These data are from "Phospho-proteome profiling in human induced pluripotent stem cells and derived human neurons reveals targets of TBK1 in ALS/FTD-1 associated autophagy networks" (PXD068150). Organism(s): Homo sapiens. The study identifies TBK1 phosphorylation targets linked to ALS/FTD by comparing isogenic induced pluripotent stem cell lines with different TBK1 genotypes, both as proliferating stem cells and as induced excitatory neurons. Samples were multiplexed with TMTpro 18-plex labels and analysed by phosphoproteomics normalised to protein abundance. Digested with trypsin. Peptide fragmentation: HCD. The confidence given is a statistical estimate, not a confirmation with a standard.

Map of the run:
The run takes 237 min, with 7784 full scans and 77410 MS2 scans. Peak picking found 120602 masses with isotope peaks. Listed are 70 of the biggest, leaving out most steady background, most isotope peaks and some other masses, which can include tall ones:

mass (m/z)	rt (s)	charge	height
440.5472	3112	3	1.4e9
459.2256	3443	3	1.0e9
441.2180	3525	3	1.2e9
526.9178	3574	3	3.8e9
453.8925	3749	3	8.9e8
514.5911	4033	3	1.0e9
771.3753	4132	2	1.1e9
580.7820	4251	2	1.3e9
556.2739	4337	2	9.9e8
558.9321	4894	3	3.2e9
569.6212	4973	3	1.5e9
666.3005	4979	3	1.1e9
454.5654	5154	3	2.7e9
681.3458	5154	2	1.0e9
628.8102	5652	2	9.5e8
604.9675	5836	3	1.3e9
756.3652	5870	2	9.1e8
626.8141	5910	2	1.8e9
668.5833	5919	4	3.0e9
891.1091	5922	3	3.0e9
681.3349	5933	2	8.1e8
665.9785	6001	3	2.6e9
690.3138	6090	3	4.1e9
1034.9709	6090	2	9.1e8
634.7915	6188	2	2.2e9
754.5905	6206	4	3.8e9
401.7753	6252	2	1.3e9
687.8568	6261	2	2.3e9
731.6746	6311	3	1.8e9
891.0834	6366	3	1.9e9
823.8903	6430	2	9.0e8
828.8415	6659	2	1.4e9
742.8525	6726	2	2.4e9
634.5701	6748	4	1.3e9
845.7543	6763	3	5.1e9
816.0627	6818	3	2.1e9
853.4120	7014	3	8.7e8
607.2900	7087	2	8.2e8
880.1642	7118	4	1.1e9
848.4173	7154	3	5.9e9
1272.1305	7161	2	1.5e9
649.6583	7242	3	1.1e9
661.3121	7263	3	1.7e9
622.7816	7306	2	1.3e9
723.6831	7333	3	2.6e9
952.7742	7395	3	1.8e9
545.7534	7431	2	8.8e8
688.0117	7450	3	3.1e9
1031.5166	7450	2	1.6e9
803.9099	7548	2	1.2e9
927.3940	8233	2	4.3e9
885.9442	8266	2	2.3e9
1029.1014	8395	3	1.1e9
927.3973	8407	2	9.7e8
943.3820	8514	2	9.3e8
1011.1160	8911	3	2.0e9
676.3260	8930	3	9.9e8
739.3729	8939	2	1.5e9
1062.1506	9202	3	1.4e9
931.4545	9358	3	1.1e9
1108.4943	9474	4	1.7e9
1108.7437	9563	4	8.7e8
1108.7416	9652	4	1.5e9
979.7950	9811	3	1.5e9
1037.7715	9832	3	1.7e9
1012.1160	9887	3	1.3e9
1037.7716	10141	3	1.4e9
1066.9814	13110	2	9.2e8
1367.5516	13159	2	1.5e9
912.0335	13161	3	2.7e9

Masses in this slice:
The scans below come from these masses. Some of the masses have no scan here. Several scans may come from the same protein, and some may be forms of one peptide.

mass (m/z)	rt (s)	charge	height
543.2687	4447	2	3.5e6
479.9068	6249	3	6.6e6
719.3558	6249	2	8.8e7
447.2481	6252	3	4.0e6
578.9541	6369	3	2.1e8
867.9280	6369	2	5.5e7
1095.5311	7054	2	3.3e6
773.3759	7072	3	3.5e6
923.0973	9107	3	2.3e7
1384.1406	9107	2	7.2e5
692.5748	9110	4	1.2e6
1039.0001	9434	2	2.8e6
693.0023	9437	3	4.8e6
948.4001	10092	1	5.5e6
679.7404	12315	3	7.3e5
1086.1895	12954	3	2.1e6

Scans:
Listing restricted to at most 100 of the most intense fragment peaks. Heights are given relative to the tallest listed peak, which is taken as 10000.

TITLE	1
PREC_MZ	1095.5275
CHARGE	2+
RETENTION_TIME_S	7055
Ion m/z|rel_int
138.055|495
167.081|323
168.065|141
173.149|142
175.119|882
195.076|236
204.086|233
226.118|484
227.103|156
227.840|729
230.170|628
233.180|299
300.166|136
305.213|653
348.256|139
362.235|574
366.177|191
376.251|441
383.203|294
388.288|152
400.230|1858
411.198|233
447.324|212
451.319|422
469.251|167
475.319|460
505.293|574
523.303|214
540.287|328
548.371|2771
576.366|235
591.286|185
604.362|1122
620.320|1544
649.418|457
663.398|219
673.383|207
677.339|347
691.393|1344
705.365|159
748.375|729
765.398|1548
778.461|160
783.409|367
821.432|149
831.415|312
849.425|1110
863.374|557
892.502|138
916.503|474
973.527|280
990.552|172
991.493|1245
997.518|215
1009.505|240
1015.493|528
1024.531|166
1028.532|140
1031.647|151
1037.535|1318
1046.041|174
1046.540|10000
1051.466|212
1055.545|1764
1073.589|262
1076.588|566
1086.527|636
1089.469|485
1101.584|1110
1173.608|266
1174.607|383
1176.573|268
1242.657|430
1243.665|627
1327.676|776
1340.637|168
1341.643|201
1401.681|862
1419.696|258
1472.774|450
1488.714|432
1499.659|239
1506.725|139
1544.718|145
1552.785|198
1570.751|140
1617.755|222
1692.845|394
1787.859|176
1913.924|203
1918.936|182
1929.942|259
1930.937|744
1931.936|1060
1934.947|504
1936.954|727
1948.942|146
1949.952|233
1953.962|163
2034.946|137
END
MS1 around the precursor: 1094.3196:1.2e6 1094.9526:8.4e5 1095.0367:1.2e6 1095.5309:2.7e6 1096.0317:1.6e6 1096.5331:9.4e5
Assignments:
- y1 +R, 175.119
- y3 +PQ, 400.230
- y8, 863.374
- y10 +PE, 1089.469
- y14, 1499.659
- b1 +[TMTpro]-G, 362.235
- b2 +L, 475.319
- b3 +E, 604.362
- b4 +S, 691.393
- b6 +PQ, 916.503
- b7 +G, 973.527
- b8 +Q, 1101.584
- b10 +PE, 1327.676
- b13 +PGA, 1552.785
- y3-17, 383.203
- y4-98, 469.251
- y5-98, 540.287
- y8-98, 765.398
- y10-98, 991.493
- y12-98, 1176.573
- y14-98, 1401.681
- y15-98, 1488.714
- y16-98, 1617.755
- b4-18, 673.383
- b15-98, 1692.845
- a2, 447.324
- a3, 576.366
- a4, 663.398
- a8, 1073.589
- p-98^2, 1046.540
- p-18^2, 1086.527
- int(PQ), 226.118
- int(PE), 227.103
- int(PQGQ), 411.198
- whole tag, 305.213
Candidate sequences:
#1 [TMTpro]-GLESPQGQPEPGAAS[Phospho]PQR | very strong, 99%

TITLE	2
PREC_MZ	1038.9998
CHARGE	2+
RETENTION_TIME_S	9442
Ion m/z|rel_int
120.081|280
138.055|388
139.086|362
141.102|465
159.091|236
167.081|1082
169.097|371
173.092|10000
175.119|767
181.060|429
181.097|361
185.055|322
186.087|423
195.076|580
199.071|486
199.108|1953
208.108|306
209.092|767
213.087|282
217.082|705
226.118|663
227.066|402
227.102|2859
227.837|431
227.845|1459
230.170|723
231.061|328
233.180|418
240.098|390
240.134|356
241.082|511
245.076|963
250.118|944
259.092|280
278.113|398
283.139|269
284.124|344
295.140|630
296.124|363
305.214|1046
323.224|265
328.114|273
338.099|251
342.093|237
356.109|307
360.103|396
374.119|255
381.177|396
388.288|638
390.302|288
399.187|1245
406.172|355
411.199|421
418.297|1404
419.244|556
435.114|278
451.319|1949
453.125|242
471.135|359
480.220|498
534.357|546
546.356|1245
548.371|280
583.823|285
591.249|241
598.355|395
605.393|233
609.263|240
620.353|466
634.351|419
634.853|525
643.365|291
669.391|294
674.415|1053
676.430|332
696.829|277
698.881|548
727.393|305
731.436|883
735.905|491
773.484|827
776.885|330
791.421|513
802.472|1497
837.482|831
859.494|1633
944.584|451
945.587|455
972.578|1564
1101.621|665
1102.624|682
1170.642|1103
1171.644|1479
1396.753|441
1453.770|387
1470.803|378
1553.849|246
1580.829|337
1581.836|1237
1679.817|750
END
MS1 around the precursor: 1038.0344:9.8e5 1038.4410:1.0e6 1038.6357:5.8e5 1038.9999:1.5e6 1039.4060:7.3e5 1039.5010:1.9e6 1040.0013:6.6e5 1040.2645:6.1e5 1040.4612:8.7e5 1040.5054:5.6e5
Assignments:
- y2 +PG, 173.092
- y4 +PE, 399.187
- b1 +[TMTpro]-L, 418.297
- b2 +Q, 546.356
- b3 +Q, 674.415
- b4 +G, 731.436
- b5 +A, 802.472
- b6 +G, 859.494
- b7 +L, 972.578
- b8 +E, 1101.621
- y3-18, 284.124
- y4-18, 381.177
- b9-98, 1170.642
- b13-98, 1580.829
- a1, 390.302
- a7, 944.584
- int(GAG), 186.087
- int(PQG), 283.139
- int(PQGQ), 411.199
- whole tag, 305.214
- a7 M+1, 945.587
- b8 M+1, 1102.624
- b9-98 M+1, 1171.644
Candidate sequences:
#1 [TMTpro]-LQQGAGLES[Phospho]PQGQPEPG | very strong, 99%

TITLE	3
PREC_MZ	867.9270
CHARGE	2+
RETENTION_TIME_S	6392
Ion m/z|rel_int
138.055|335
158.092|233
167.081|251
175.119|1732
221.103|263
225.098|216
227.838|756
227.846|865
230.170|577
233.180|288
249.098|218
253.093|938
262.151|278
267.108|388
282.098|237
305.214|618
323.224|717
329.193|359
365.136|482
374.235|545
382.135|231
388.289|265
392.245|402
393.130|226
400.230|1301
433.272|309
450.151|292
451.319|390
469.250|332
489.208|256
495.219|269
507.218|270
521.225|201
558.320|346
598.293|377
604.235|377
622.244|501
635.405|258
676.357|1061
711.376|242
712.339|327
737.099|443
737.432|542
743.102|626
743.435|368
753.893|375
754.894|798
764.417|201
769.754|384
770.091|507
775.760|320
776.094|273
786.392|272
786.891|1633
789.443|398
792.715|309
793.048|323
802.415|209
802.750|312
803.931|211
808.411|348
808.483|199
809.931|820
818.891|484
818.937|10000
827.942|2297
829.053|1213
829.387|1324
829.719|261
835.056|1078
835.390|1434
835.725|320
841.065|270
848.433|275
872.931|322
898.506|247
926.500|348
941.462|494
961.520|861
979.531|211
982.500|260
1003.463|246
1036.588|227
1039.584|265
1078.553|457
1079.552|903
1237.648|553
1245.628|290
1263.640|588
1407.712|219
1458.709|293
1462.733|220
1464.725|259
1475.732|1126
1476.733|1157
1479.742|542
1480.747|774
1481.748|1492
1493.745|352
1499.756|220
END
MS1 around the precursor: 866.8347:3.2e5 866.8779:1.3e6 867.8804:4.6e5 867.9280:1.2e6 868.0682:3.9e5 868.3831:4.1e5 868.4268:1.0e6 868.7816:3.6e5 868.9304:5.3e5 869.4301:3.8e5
Assignments:
- y1 +R, 175.119
- y3 +PQ, 400.230
- b1 +[TMTpro]-Q, 433.272
- b3 +QD, 676.357
- b4 +L, 789.443
- b5 +H, 926.500
- b6 +L, 1039.584
- y1-17, 158.092
- y4-98, 469.250
- y5-98, 598.293
- y6-98, 711.376
- y7-98, 848.433
- y8-98, 961.520
- b8-98, 1237.648
- a5, 898.506
- p-98^2, 818.937
- whole tag, 305.214
Candidate sequences:
#1 [TMTpro]-QQDLHLES[Phospho]PQR | very strong, 99%

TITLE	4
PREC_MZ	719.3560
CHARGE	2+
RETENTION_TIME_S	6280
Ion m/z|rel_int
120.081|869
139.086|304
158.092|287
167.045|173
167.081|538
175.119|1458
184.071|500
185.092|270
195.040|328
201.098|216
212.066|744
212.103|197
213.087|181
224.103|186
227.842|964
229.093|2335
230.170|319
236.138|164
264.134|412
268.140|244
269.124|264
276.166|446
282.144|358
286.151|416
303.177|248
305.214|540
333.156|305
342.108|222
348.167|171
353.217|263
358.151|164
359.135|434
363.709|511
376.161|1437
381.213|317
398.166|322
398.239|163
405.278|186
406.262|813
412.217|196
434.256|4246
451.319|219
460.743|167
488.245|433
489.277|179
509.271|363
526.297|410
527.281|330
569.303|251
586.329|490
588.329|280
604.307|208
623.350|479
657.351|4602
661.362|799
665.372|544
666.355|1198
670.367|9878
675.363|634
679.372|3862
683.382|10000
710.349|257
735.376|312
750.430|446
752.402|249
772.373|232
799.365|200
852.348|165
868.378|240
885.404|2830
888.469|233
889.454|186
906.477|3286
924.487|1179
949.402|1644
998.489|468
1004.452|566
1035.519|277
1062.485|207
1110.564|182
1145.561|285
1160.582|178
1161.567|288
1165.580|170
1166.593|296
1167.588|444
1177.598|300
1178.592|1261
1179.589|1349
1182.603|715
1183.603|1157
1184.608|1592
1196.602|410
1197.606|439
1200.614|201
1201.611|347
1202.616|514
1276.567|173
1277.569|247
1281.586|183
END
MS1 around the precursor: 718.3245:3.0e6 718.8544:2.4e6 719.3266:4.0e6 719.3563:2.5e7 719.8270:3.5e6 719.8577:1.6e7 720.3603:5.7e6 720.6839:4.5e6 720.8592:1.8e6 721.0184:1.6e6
Assignments:
- y1 +R, 175.119
- y2 +Q, 303.177
- y4 +SV, 489.277
- y5 +P, 586.329
- y6 +P, 683.382
- y9 +PGS[Phospho], 1004.452
- b1 +[TMTpro]-E, 434.256
- b3 +PG, 588.329
- y1-17, 158.092
- y2-17, 286.151
- y5-17, 569.303
- y6-18, 665.372
- y6-17, 666.355
- y7-98, 752.402
- y9-98, 906.477
- b4-98, 657.351
- a1, 406.262
- p-98^2, 670.367
- p-18^2, 710.349
- int(PS-18), 167.081
- int(PS), 185.092
- int(PPS-18), 264.134
- int(PPS), 282.144
- int(PPSV), 381.213
- int(PSVQ), 412.217
- int(PPSVQ), 509.271
- whole tag, 305.214
Candidate sequences:
#1 [TMTpro]-EPGS[Phospho]PPSVQR | very strong, 99%

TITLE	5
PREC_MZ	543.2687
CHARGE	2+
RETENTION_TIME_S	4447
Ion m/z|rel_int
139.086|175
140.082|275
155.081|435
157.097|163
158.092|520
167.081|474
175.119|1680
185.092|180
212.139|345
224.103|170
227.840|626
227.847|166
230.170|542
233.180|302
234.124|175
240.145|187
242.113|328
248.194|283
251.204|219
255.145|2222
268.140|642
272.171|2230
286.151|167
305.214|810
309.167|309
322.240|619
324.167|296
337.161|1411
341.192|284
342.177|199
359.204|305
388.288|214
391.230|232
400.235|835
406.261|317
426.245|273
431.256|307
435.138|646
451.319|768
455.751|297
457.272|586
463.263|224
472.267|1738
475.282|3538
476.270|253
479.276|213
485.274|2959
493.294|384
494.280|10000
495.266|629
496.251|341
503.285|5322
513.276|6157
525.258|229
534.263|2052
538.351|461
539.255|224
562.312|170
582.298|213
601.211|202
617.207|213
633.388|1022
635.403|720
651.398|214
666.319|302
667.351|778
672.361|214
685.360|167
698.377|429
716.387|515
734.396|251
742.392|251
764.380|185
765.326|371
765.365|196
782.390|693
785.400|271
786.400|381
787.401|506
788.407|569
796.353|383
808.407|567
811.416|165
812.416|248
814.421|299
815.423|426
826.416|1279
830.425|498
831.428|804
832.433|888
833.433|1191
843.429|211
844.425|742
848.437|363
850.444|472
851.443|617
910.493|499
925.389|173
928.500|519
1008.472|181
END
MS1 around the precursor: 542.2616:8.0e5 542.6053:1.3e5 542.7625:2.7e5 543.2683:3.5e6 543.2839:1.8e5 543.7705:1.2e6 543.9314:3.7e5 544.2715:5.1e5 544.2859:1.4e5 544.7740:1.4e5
Assignments:
- y1 +R, 175.119
- y2 +P, 272.171
- y3 +S, 359.204
- y5 +PG, 513.276
- b1 +[TMTpro]-T, 406.261
- y1-17, 158.092
- y2-17, 255.145
- y3-18, 341.192
- y3-17, 342.177
- y5-18, 495.266
- y5-17, 496.251
- y6-98, 582.298
- b2-98, 475.282
- b5-98, 716.387
- b5-18, 796.353
- p-98^2, 494.280
- p-18^2, 534.263
- int(PG), 155.081
- int(SP-28), 157.097
- int(SP-18), 167.081
- int(SP), 185.092
- int(PGS-18), 224.103
- int(PGS), 242.113
- whole tag, 305.214
Candidate sequences:
#1 [TMTpro]-TS[Phospho]PGSPR | very strong, 98%

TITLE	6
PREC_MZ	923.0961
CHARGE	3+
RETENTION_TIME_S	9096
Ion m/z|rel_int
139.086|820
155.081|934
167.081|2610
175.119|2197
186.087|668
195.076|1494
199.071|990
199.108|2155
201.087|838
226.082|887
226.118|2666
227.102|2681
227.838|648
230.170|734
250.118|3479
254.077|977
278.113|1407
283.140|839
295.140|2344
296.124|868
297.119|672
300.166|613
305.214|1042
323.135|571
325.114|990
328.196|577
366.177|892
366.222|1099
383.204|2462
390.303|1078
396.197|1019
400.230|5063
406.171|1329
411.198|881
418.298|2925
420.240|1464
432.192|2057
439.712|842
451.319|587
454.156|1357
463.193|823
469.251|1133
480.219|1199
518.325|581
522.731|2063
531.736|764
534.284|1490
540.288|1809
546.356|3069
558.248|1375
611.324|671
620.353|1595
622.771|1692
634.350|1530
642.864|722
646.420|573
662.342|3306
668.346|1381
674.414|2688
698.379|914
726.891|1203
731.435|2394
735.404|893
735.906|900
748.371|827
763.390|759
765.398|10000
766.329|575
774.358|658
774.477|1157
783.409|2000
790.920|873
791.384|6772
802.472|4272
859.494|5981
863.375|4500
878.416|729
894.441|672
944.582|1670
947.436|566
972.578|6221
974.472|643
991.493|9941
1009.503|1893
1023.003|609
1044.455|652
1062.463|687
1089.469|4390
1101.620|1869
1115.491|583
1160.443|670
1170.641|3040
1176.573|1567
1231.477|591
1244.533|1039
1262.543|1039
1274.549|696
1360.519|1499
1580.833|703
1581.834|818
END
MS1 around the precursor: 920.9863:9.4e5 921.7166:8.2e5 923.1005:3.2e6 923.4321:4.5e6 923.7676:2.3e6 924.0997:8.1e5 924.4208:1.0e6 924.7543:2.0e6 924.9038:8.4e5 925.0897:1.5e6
Relative to scan 1, this peptide measures about 577.23 Da heavier. Recurring here: that scan's y1, y3, y8 and y10.
Assignments:
- y1 +R, 175.119
- y3 +PQ, 400.230
- y7, 766.329
- y8 +P, 863.375
- y8^2, 432.192
- y10 +PE, 1089.469
- y12 +GQ, 1274.549
- b1 +[TMTpro]-L, 418.298
- b2 +Q, 546.356
- b3 +Q, 674.414
- b4 +G, 731.435
- b5 +A, 802.472
- b6 +G, 859.494
- b7 +L, 972.578
- b8 +E, 1101.620
- y3-17, 383.204
- y4-98, 469.251
- y5-98, 540.288
- y6-98, 611.324
- y7-98, 668.346
- y8-98, 765.398
- y9-98, 894.441
- y10-98, 991.493
- y12-98, 1176.573
- b9-98, 1170.641
- b13-98, 1580.833
- a1, 390.303
- a3, 646.420
- a5, 774.477
- a7, 944.582
- int(PG), 155.081
- int(QG), 186.087
- int(PE-28), 199.108
- int(PQ), 226.118
- int(PE), 227.102
- int(PQG), 283.140
- int(PQGQ), 411.198
- whole tag, 305.214
- b13-98 M+1, 1581.834
Candidate sequences:
#1 [TMTpro]-LQQGAGLES[Phospho]PQGQPEPGAAS[Phospho]PQR | very strong, 99%

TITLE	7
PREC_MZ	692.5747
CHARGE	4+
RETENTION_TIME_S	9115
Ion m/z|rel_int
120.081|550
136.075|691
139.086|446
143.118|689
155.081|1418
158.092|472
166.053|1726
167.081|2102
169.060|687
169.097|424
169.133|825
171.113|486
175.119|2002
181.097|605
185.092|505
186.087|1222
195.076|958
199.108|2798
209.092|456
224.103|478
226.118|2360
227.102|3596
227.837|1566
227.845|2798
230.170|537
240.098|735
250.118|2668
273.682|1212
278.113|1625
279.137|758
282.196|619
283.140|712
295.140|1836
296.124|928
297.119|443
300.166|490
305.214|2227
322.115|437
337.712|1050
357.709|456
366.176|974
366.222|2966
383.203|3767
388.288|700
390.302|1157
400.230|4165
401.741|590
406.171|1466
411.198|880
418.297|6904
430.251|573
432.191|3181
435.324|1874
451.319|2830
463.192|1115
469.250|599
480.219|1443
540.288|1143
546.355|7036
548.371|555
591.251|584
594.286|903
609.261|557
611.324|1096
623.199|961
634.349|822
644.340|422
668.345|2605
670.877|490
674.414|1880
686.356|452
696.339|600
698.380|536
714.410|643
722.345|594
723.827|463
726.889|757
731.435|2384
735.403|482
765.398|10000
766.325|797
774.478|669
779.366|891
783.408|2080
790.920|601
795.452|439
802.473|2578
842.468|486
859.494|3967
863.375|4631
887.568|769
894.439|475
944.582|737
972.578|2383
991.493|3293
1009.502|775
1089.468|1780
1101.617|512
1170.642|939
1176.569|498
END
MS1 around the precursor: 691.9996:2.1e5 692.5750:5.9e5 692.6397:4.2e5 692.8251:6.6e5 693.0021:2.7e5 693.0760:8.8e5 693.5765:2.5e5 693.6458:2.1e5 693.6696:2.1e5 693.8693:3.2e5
The same neutral mass as scan 6, at another charge and at about the same time. Recurring here: scan 6's b7, b8, y1, y3, y7, y8, y8^2 and y10.
Assignments:
- y1 +R, 175.119
- y3 +PQ, 400.230
- y7, 766.325
- y8 +P, 863.375
- y8^2, 432.191
- y10 +PE, 1089.468
- b1 +[TMTpro]-L, 418.297
- b2 +Q, 546.355
- b3 +Q, 674.414
- b4 +G, 731.435
- b5 +A, 802.473
- b6 +G, 859.494
- b7 +L, 972.578
- b8 +E, 1101.617
- y1-17, 158.092
- y3-17, 383.203
- y4-98, 469.250
- y5-98, 540.288
- y6-98, 611.324
- y7-98, 668.345
- y8-98, 765.398
- y9-98, 894.439
- y10-98, 991.493
- y12-98, 1176.569
- b4-17, 714.410
- b6-17, 842.468
- b9-98, 1170.642
- a1, 390.302
- a5, 774.478
- a7, 944.582
- int(GL-28), 143.118
- int(PG), 155.081
- int(GL), 171.113
- int(QG), 186.087
- int(PE-28), 199.108
- int(PE-18), 209.092
- int(PQ), 226.118
- int(PE), 227.102
- int(PQG), 283.140
- int(PQGQ), 411.198
- whole tag, 305.214
Candidate sequences:
#1 [TMTpro]-LQQGAGLES[Phospho]PQGQPEPGAAS[Phospho]PQR | very strong, 99%

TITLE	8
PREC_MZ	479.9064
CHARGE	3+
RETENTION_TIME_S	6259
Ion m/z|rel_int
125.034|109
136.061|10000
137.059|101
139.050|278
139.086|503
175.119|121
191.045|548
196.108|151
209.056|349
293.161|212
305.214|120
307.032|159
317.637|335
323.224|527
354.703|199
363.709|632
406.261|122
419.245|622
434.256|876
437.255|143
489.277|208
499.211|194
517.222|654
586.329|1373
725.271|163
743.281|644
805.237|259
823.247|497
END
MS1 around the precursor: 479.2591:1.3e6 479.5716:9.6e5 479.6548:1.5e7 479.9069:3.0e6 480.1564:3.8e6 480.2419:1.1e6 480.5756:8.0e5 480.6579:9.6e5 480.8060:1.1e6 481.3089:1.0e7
The same neutral mass as scan 4, at another charge and at about the same time. Shared peaks include scan 4's b1, y1, y4 and y5.
Assignments:
- y1 +R, 175.119
- y4 +SVQ, 489.277
- y5 +P, 586.329
- b1 +[TMTpro]-E, 434.256
- a1, 406.261
- whole tag, 305.214
Candidate sequences:
#1 [TMTpro]-EPGS[Phospho]PPSVQR | strong, 90%

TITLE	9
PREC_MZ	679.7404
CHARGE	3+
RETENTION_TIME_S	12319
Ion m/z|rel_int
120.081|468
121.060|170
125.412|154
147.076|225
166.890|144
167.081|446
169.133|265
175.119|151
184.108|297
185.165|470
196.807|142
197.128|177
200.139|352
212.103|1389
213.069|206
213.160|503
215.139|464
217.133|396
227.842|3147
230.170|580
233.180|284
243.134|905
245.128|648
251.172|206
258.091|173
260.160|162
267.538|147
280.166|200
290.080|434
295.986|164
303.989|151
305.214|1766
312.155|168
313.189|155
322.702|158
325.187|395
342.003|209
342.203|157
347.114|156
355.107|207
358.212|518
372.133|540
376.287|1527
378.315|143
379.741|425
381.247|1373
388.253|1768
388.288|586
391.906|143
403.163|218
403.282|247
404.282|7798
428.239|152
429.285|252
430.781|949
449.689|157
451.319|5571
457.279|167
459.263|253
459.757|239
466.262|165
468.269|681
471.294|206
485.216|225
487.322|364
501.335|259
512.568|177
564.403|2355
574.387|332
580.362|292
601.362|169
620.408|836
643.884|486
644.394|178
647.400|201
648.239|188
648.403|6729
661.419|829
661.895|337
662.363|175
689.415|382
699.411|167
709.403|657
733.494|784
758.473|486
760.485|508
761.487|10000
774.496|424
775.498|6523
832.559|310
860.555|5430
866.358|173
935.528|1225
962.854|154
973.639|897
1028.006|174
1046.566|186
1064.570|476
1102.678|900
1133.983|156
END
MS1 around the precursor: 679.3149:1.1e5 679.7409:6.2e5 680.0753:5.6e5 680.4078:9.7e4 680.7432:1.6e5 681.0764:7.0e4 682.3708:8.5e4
Assignments:
- y1 +K[TMTpro], 451.319
- y2 +L, 564.403
- y4 +PN, 775.498
- y4^2, 388.253
- y5 +C[Carbamidomethyl], 935.528
- y5^2, 468.269
- y6 +E, 1064.570
- b1 +[TMTpro]-V, 404.282
- b2 +P, 501.335
- b3 +F, 648.403
- b4 +L, 761.487
- b5 +V, 860.555
- b6 +L, 973.639
- b7 +E, 1102.678
- y3-17, 661.419
- y4-17, 758.473
- y4-17^2, 379.741
- y5-17^2, 459.757
- y6-18, 1046.566
- a1, 376.287
- a3, 620.408
- a4, 733.494
- a5, 832.559
- int(PN-28), 184.108
- int(LV-28), 185.165
- int(PN), 212.103
- int(LV), 213.160
- int(LE-28), 215.139
- int(PF-28), 217.133
- int(LE), 243.134
- int(PF), 245.128
- int(C[Carbamidomethyl]P), 258.091
- int(EC[Carbamidomethyl]), 290.080
- int(PNL), 325.187
- int(VLE), 342.203
- int(PFL), 358.212
- int(C[Carbamidomethyl]PN), 372.133
- int(LEC[Carbamidomethyl]), 403.163
- int(PFLV), 457.279
- int(C[Carbamidomethyl]PNL), 485.216
- int(PFLVLE), 699.411
- F immonium, 120.081
- whole tag, 305.214
Candidate sequences:
#1 [TMTpro]-VPFLVLEC[Carbamidomethyl]PNLK[TMTpro] | very strong, 99%

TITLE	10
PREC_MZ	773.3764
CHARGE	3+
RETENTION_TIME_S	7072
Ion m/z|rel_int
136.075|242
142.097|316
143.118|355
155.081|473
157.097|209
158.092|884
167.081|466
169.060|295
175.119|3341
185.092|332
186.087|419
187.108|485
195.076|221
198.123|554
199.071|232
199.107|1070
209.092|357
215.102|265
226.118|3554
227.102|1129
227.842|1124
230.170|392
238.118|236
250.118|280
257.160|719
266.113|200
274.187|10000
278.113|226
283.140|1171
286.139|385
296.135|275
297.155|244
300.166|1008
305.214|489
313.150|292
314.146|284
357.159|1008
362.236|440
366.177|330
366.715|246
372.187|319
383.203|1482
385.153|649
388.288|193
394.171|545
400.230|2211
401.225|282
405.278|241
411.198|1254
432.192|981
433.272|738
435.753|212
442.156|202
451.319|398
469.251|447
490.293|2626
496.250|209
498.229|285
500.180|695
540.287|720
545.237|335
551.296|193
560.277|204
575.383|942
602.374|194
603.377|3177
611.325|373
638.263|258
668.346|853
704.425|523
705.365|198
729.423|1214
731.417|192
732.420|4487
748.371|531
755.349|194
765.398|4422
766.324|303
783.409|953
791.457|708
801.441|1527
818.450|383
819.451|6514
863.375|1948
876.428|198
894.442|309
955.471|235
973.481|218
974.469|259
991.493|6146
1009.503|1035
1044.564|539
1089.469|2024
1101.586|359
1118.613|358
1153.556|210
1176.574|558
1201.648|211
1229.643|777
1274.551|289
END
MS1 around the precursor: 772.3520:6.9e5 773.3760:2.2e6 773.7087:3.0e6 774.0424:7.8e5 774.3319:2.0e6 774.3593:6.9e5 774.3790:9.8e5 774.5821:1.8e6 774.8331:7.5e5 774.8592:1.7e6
Compared with scan 1, this peptide measures about 128.07 Da heavier. Recurring here: scan 1's b1, y1, y3, y8 and y10. Shifted by that mass: that scan's b2 to 603.377 (b4 here), b3 to 732.420 (b5 here), b4 to 819.451 (b6 here), b6 to 1044.564 (b8 here), b7 to 1101.586 (b9 here).
Assignments:
- y1 +R, 175.119
- y3 +PQ, 400.230
- y5 +AS[Phospho], 638.263
- y7 +GA, 766.324
- y8 +P, 863.375
- y8^2, 432.192
- y10 +PE, 1089.469
- y10^2, 545.237
- y12 +GQ, 1274.551
- b1 +[TMTpro]-G, 362.236
- b2 +A, 433.272
- b3 +G, 490.293
- b4 +L, 603.377
- b5 +E, 732.420
- b6 +S, 819.451
- b8 +PQ, 1044.564
- b9 +G, 1101.586
- b10 +Q, 1229.643
- y1-17, 158.092
- y3-17, 383.203
- y4-98, 469.251
- y5-98, 540.287
- y6-98, 611.325
- y7-98, 668.346
- y8-98, 765.398
- y9-98, 894.442
- y10-98, 991.493
- y10-98^2, 496.250
- y11-98^2, 560.277
- y12-98, 1176.574
- b6-18, 801.441
- a2, 405.278
- a4, 575.383
- a5, 704.425
- a6, 791.457
- a10, 1201.648
- int(PG), 155.081
- int(SP-28), 157.097
- int(SP-18), 167.081
- int(SP), 185.092
- int(QG), 186.087
- int(PQ-28), 198.123
- int(PE-28), 199.107
- int(PE-18), 209.092
- int(PQ), 226.118
- int(PE), 227.102
- int(PQG), 283.140
- int(PGAA), 297.155
- int(SPQ), 313.150
- int(QGQ), 314.146
- int(PQGQ), 411.198
- whole tag, 305.214
Candidate sequences:
#1 [TMTpro]-GAGLESPQGQPEPGAAS[Phospho]PQR | very strong, 99%

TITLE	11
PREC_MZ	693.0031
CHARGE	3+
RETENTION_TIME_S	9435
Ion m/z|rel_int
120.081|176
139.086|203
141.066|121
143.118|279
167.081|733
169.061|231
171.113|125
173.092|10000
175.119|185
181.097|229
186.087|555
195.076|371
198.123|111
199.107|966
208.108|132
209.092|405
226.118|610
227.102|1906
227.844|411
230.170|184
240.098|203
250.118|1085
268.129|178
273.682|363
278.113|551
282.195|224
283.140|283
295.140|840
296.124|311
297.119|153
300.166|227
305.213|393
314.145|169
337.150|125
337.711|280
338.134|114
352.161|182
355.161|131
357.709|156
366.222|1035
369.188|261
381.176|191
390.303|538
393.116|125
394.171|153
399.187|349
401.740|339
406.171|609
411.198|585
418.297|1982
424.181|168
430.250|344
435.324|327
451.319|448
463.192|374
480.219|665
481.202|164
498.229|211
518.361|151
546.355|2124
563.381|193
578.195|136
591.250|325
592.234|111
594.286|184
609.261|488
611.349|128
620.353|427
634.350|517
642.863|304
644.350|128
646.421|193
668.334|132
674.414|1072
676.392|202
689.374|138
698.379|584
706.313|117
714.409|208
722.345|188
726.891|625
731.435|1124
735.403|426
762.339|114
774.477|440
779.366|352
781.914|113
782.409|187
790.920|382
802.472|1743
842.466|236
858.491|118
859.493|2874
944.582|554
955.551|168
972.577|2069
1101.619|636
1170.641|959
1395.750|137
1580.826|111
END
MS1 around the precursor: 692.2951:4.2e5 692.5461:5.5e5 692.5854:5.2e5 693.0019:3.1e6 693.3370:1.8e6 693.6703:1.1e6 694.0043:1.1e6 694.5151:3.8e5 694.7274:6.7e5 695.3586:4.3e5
The same neutral mass as scan 2, in a different charge state and at about the same time. Recurring here: that scan's b3, b4, b5, b6, b7, b8, y2 and y4.
Assignments:
- y2 +PG, 173.092
- y4 +PE, 399.187
- b1 +[TMTpro]-L, 418.297
- b2 +Q, 546.355
- b3 +Q, 674.414
- b4 +G, 731.435
- b5 +A, 802.472
- b6 +G, 859.493
- b7 +L, 972.577
- b8 +E, 1101.619
- y4-18, 381.176
- b4-17, 714.409
- b6-17, 842.466
- b7-17, 955.551
- b9-98, 1170.641
- b11-98, 1395.750
- b13-98, 1580.826
- a1, 390.303
- a2, 518.361
- a3, 646.421
- a5, 774.477
- a7, 944.582
- int(GL-28), 143.118
- int(GL), 171.113
- int(QG), 186.087
- int(PQ-28), 198.123
- int(PE-28), 199.107
- int(PE-18), 209.092
- int(PQ), 226.118
- int(PE), 227.102
- int(PQG), 283.140
- int(QQG), 314.145
- int(QPE-18), 337.150
- int(QPE), 355.161
- int(S[Phospho]PQ), 393.116
- int(PQGQ), 411.198
- whole tag, 305.213
Candidate sequences:
#1 [TMTpro]-LQQGAGLES[Phospho]PQGQPEPG | very strong, 99%

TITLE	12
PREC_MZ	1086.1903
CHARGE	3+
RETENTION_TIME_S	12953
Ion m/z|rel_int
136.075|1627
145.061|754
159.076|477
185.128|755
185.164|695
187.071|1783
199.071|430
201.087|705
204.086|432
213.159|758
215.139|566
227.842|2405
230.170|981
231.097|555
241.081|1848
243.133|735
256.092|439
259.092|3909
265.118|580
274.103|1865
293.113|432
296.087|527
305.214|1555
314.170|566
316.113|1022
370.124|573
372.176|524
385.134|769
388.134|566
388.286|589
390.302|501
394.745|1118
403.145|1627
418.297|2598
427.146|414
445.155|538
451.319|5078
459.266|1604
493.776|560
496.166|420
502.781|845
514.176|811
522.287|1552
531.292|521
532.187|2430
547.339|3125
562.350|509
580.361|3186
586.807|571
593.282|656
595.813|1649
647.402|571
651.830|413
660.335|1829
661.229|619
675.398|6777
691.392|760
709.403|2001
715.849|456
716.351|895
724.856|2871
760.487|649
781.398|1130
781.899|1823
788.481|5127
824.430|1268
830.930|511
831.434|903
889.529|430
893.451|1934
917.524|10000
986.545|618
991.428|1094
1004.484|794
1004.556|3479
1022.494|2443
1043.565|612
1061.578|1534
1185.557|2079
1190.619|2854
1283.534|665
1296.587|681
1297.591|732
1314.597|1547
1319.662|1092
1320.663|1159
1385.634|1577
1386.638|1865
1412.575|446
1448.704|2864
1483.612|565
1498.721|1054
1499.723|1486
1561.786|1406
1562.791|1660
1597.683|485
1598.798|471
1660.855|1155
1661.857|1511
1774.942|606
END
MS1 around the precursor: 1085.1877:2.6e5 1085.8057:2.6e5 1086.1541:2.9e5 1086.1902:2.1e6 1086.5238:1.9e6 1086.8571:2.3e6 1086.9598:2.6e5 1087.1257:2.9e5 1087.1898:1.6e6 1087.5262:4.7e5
Assignments:
- y1 +K[TMTpro], 451.319
- y2 +E, 580.361
- y3 +E, 709.403
- y4 +D, 824.430
- y5 +S[Phospho], 991.428
- y7 +YE, 1283.534
- y8 +E, 1412.575
- y9 +A, 1483.612
- b1 +[TMTpro]-L, 418.297
- b2 +E, 547.339
- b3 +Q, 675.398
- b4 +L, 788.481
- b5 +E, 917.524
- b6 +S, 1004.556
- b7 +G, 1061.578
- b8 +E, 1190.619
- b9 +E, 1319.662
- b10 +E, 1448.704
- b11 +L, 1561.786
- b12 +V, 1660.855
- y2-18, 562.350
- y3-18, 691.392
- y5-98, 893.451
- y6-98, 1022.494
- y7-98, 1185.557
- y7-98^2, 593.282
- y8-98, 1314.597
- y9-98, 1385.634
- y10-98, 1498.721
- b6-18, 986.545
- b7-18, 1043.565
- a1, 390.302
- a3, 647.402
- a4, 760.487
- a5, 889.529
- int(SG), 145.061
- int(GE-28), 159.076
- int(LA), 185.128
- int(LV-28), 185.164
- int(GE), 187.071
- int(AE), 201.087
- int(LV), 213.159
- int(LE-28), 215.139
- int(EE-28), 231.097
- int(EE-18), 241.081
- int(LE), 243.133
- int(ESG-18), 256.092
- int(EE), 259.092
- int(EY-28), 265.118
- int(ESG), 274.103
- int(EY), 293.113
- int(LAE), 314.170
- int(GEE), 316.113
- int(EEE-18), 370.124
- int(EEL), 372.176
- int(EEE), 388.134
- int(ESGE), 403.145
- int(GEEE), 445.155
- Y immonium, 136.075
- whole tag, 305.214
- b9 M+1, 1320.663
- y9-98 M+1, 1386.638
- y10-98 M+1, 1499.723
- b11 M+1, 1562.791
- b12 M+1, 1661.857
Candidate sequences:
#1 [TMTpro]-LEQLESGEEELVLAEYES[Phospho]DEEK[TMTpro] | very strong, 99%

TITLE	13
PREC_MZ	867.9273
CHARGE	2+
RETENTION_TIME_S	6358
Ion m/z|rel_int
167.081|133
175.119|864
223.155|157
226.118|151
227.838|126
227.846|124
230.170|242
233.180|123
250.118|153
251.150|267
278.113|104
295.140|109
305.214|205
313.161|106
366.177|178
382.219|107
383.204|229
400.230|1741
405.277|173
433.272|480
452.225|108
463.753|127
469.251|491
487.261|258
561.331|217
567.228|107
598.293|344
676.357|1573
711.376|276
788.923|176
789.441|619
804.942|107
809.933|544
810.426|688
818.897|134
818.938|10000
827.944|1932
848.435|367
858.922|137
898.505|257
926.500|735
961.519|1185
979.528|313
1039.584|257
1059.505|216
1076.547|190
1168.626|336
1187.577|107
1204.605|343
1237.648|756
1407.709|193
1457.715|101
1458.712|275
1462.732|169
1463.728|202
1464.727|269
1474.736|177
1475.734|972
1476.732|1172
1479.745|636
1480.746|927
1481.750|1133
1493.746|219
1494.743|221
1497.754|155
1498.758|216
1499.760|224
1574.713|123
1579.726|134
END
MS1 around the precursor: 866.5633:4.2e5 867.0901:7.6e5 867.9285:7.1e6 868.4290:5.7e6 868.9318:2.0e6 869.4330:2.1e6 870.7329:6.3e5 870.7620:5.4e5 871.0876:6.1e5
The same precursor as scan 3. Shared peaks include scan 3's b1, b3, b4, b5, b6, y1 and y3.
Assignments:
- y1 +R, 175.119
- y3 +PQ, 400.230
- y4 +S[Phospho], 567.228
- y8, 1059.505
- b1 +[TMTpro]-Q, 433.272
- b2 +Q, 561.331
- b3 +D, 676.357
- b4 +L, 789.441
- b5 +H, 926.500
- b5^2, 463.753
- b6 +L, 1039.584
- b7 +E, 1168.626
- y3-18, 382.219
- y3-17, 383.204
- y4-98, 469.251
- y5-98, 598.293
- y6-98, 711.376
- y7-98, 848.435
- y8-98, 961.519
- y9-98, 1076.547
- y10-98, 1204.605
- b8-98, 1237.648
- a1, 405.277
- a5, 898.505
- p-98^2, 818.938
- p-18^2, 858.922
- int(LH-28), 223.155
- int(PQ), 226.118
- int(LH), 251.150
- int(DLH), 366.177
- whole tag, 305.214
Candidate sequences:
#1 [TMTpro]-QQDLHLES[Phospho]PQR | very strong, 99%

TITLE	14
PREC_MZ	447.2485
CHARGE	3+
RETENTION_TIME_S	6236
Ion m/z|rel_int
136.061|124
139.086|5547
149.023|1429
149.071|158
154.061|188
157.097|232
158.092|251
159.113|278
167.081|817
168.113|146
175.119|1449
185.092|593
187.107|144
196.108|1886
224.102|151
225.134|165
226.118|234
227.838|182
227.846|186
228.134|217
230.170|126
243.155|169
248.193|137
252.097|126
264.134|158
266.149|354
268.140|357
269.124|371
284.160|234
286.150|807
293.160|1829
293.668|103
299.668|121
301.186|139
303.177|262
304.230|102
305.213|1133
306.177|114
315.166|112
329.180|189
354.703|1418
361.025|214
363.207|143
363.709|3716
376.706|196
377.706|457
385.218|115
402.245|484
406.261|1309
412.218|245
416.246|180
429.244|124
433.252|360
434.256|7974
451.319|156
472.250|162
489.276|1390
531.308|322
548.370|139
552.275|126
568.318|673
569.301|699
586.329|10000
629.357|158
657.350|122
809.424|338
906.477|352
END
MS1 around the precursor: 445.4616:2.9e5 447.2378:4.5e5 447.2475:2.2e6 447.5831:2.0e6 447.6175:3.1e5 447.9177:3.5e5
Against scan 8, the neutral mass is about 97.97 Da lighter. Recurring here: scan 8's b1, y1, y4 and y5.
Assignments:
- y1 +R, 175.119
- y2 +Q, 303.177
- y3 +V, 402.245
- y4 +S, 489.276
- y5 +P, 586.329
- y5^2, 293.668
- y7^2 +S[Dehydrated]P, 376.706
- y8 +G, 809.424
- y9 +P, 906.477
- b1 +[TMTpro]-E, 434.256
- b2 +P, 531.308
- b4 +GS[Dehydrated], 657.350
- y1-17, 158.092
- y2-17, 286.150
- y3-17, 385.218
- y4-17, 472.250
- y5-18, 568.318
- y5-17, 569.301
- a1, 406.261
- a4, 629.357
- int(S[Dehydrated]P-28), 139.086
- int(S[Dehydrated]P-18), 149.071
- int(PS-28), 157.097
- int(SV-28), 159.113
- int(S[Dehydrated]P), 167.081
- int(PS), 185.092
- int(SV), 187.107
- int(PGS[Dehydrated]), 224.102
- int(VQ), 228.134
- int(S[Dehydrated]PP), 264.134
- int(PSV-18), 266.149
- int(PSV), 284.160
- int(SVQ), 315.166
- int(PSVQ), 412.218
- whole tag, 305.213
Candidate sequences:
#1 [TMTpro]-EPGS[Dehydrated]PPSVQR | strong, 90%

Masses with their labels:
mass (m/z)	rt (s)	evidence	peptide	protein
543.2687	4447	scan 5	[TMTpro]-TS[Phospho]PGSPR	CCDC86 (or a close relative)
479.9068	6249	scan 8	[TMTpro]-EPGS[Phospho]PPSVQR	CCDC86
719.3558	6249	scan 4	[TMTpro]-EPGS[Phospho]PPSVQR	CCDC86
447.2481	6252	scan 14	[TMTpro]-EPGS[Dehydrated]PPSVQR	CCDC86
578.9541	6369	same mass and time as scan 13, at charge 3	[TMTpro]-QQDLHLES[Phospho]PQR	CCDC86
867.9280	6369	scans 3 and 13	[TMTpro]-QQDLHLES[Phospho]PQR	CCDC86
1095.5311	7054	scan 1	[TMTpro]-GLESPQGQPEPGAAS[Phospho]PQR	CCDC86
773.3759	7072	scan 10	[TMTpro]-GAGLESPQGQPEPGAAS[Phospho]PQR	CCDC86
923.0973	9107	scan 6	[TMTpro]-LQQGAGLES[Phospho]PQGQPEPGAAS[Phospho]PQR	CCDC86
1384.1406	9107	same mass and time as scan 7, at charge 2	[TMTpro]-LQQGAGLES[Phospho]PQGQPEPGAAS[Phospho]PQR	CCDC86
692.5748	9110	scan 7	[TMTpro]-LQQGAGLES[Phospho]PQGQPEPGAAS[Phospho]PQR	CCDC86
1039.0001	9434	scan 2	[TMTpro]-LQQGAGLES[Phospho]PQGQPEPG	CCDC86
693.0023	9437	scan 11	[TMTpro]-LQQGAGLES[Phospho]PQGQPEPG	CCDC86
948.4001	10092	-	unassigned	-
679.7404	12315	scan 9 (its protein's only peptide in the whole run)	[TMTpro]-VPFLVLEC[Carbamidomethyl]PNLK[TMTpro]	OSTC (rests on one peptide)
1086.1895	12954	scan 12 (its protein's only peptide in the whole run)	[TMTpro]-LEQLESGEEELVLAEYES[Phospho]DEEK[TMTpro]	DDX11 (or a close relative) (rests on one peptide)

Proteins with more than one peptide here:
- Scans 1, 2, 3, 4, 5, 6, 7, 8, 10, 11, 13 and 14: 7 peptides of Coiled-coil domain-containing protein 86 (CCDC86, Q9H6F5). These scans cover residues 44-53 and 65-105 of its 360 residues. 1 of the peptides could also come from a close relative.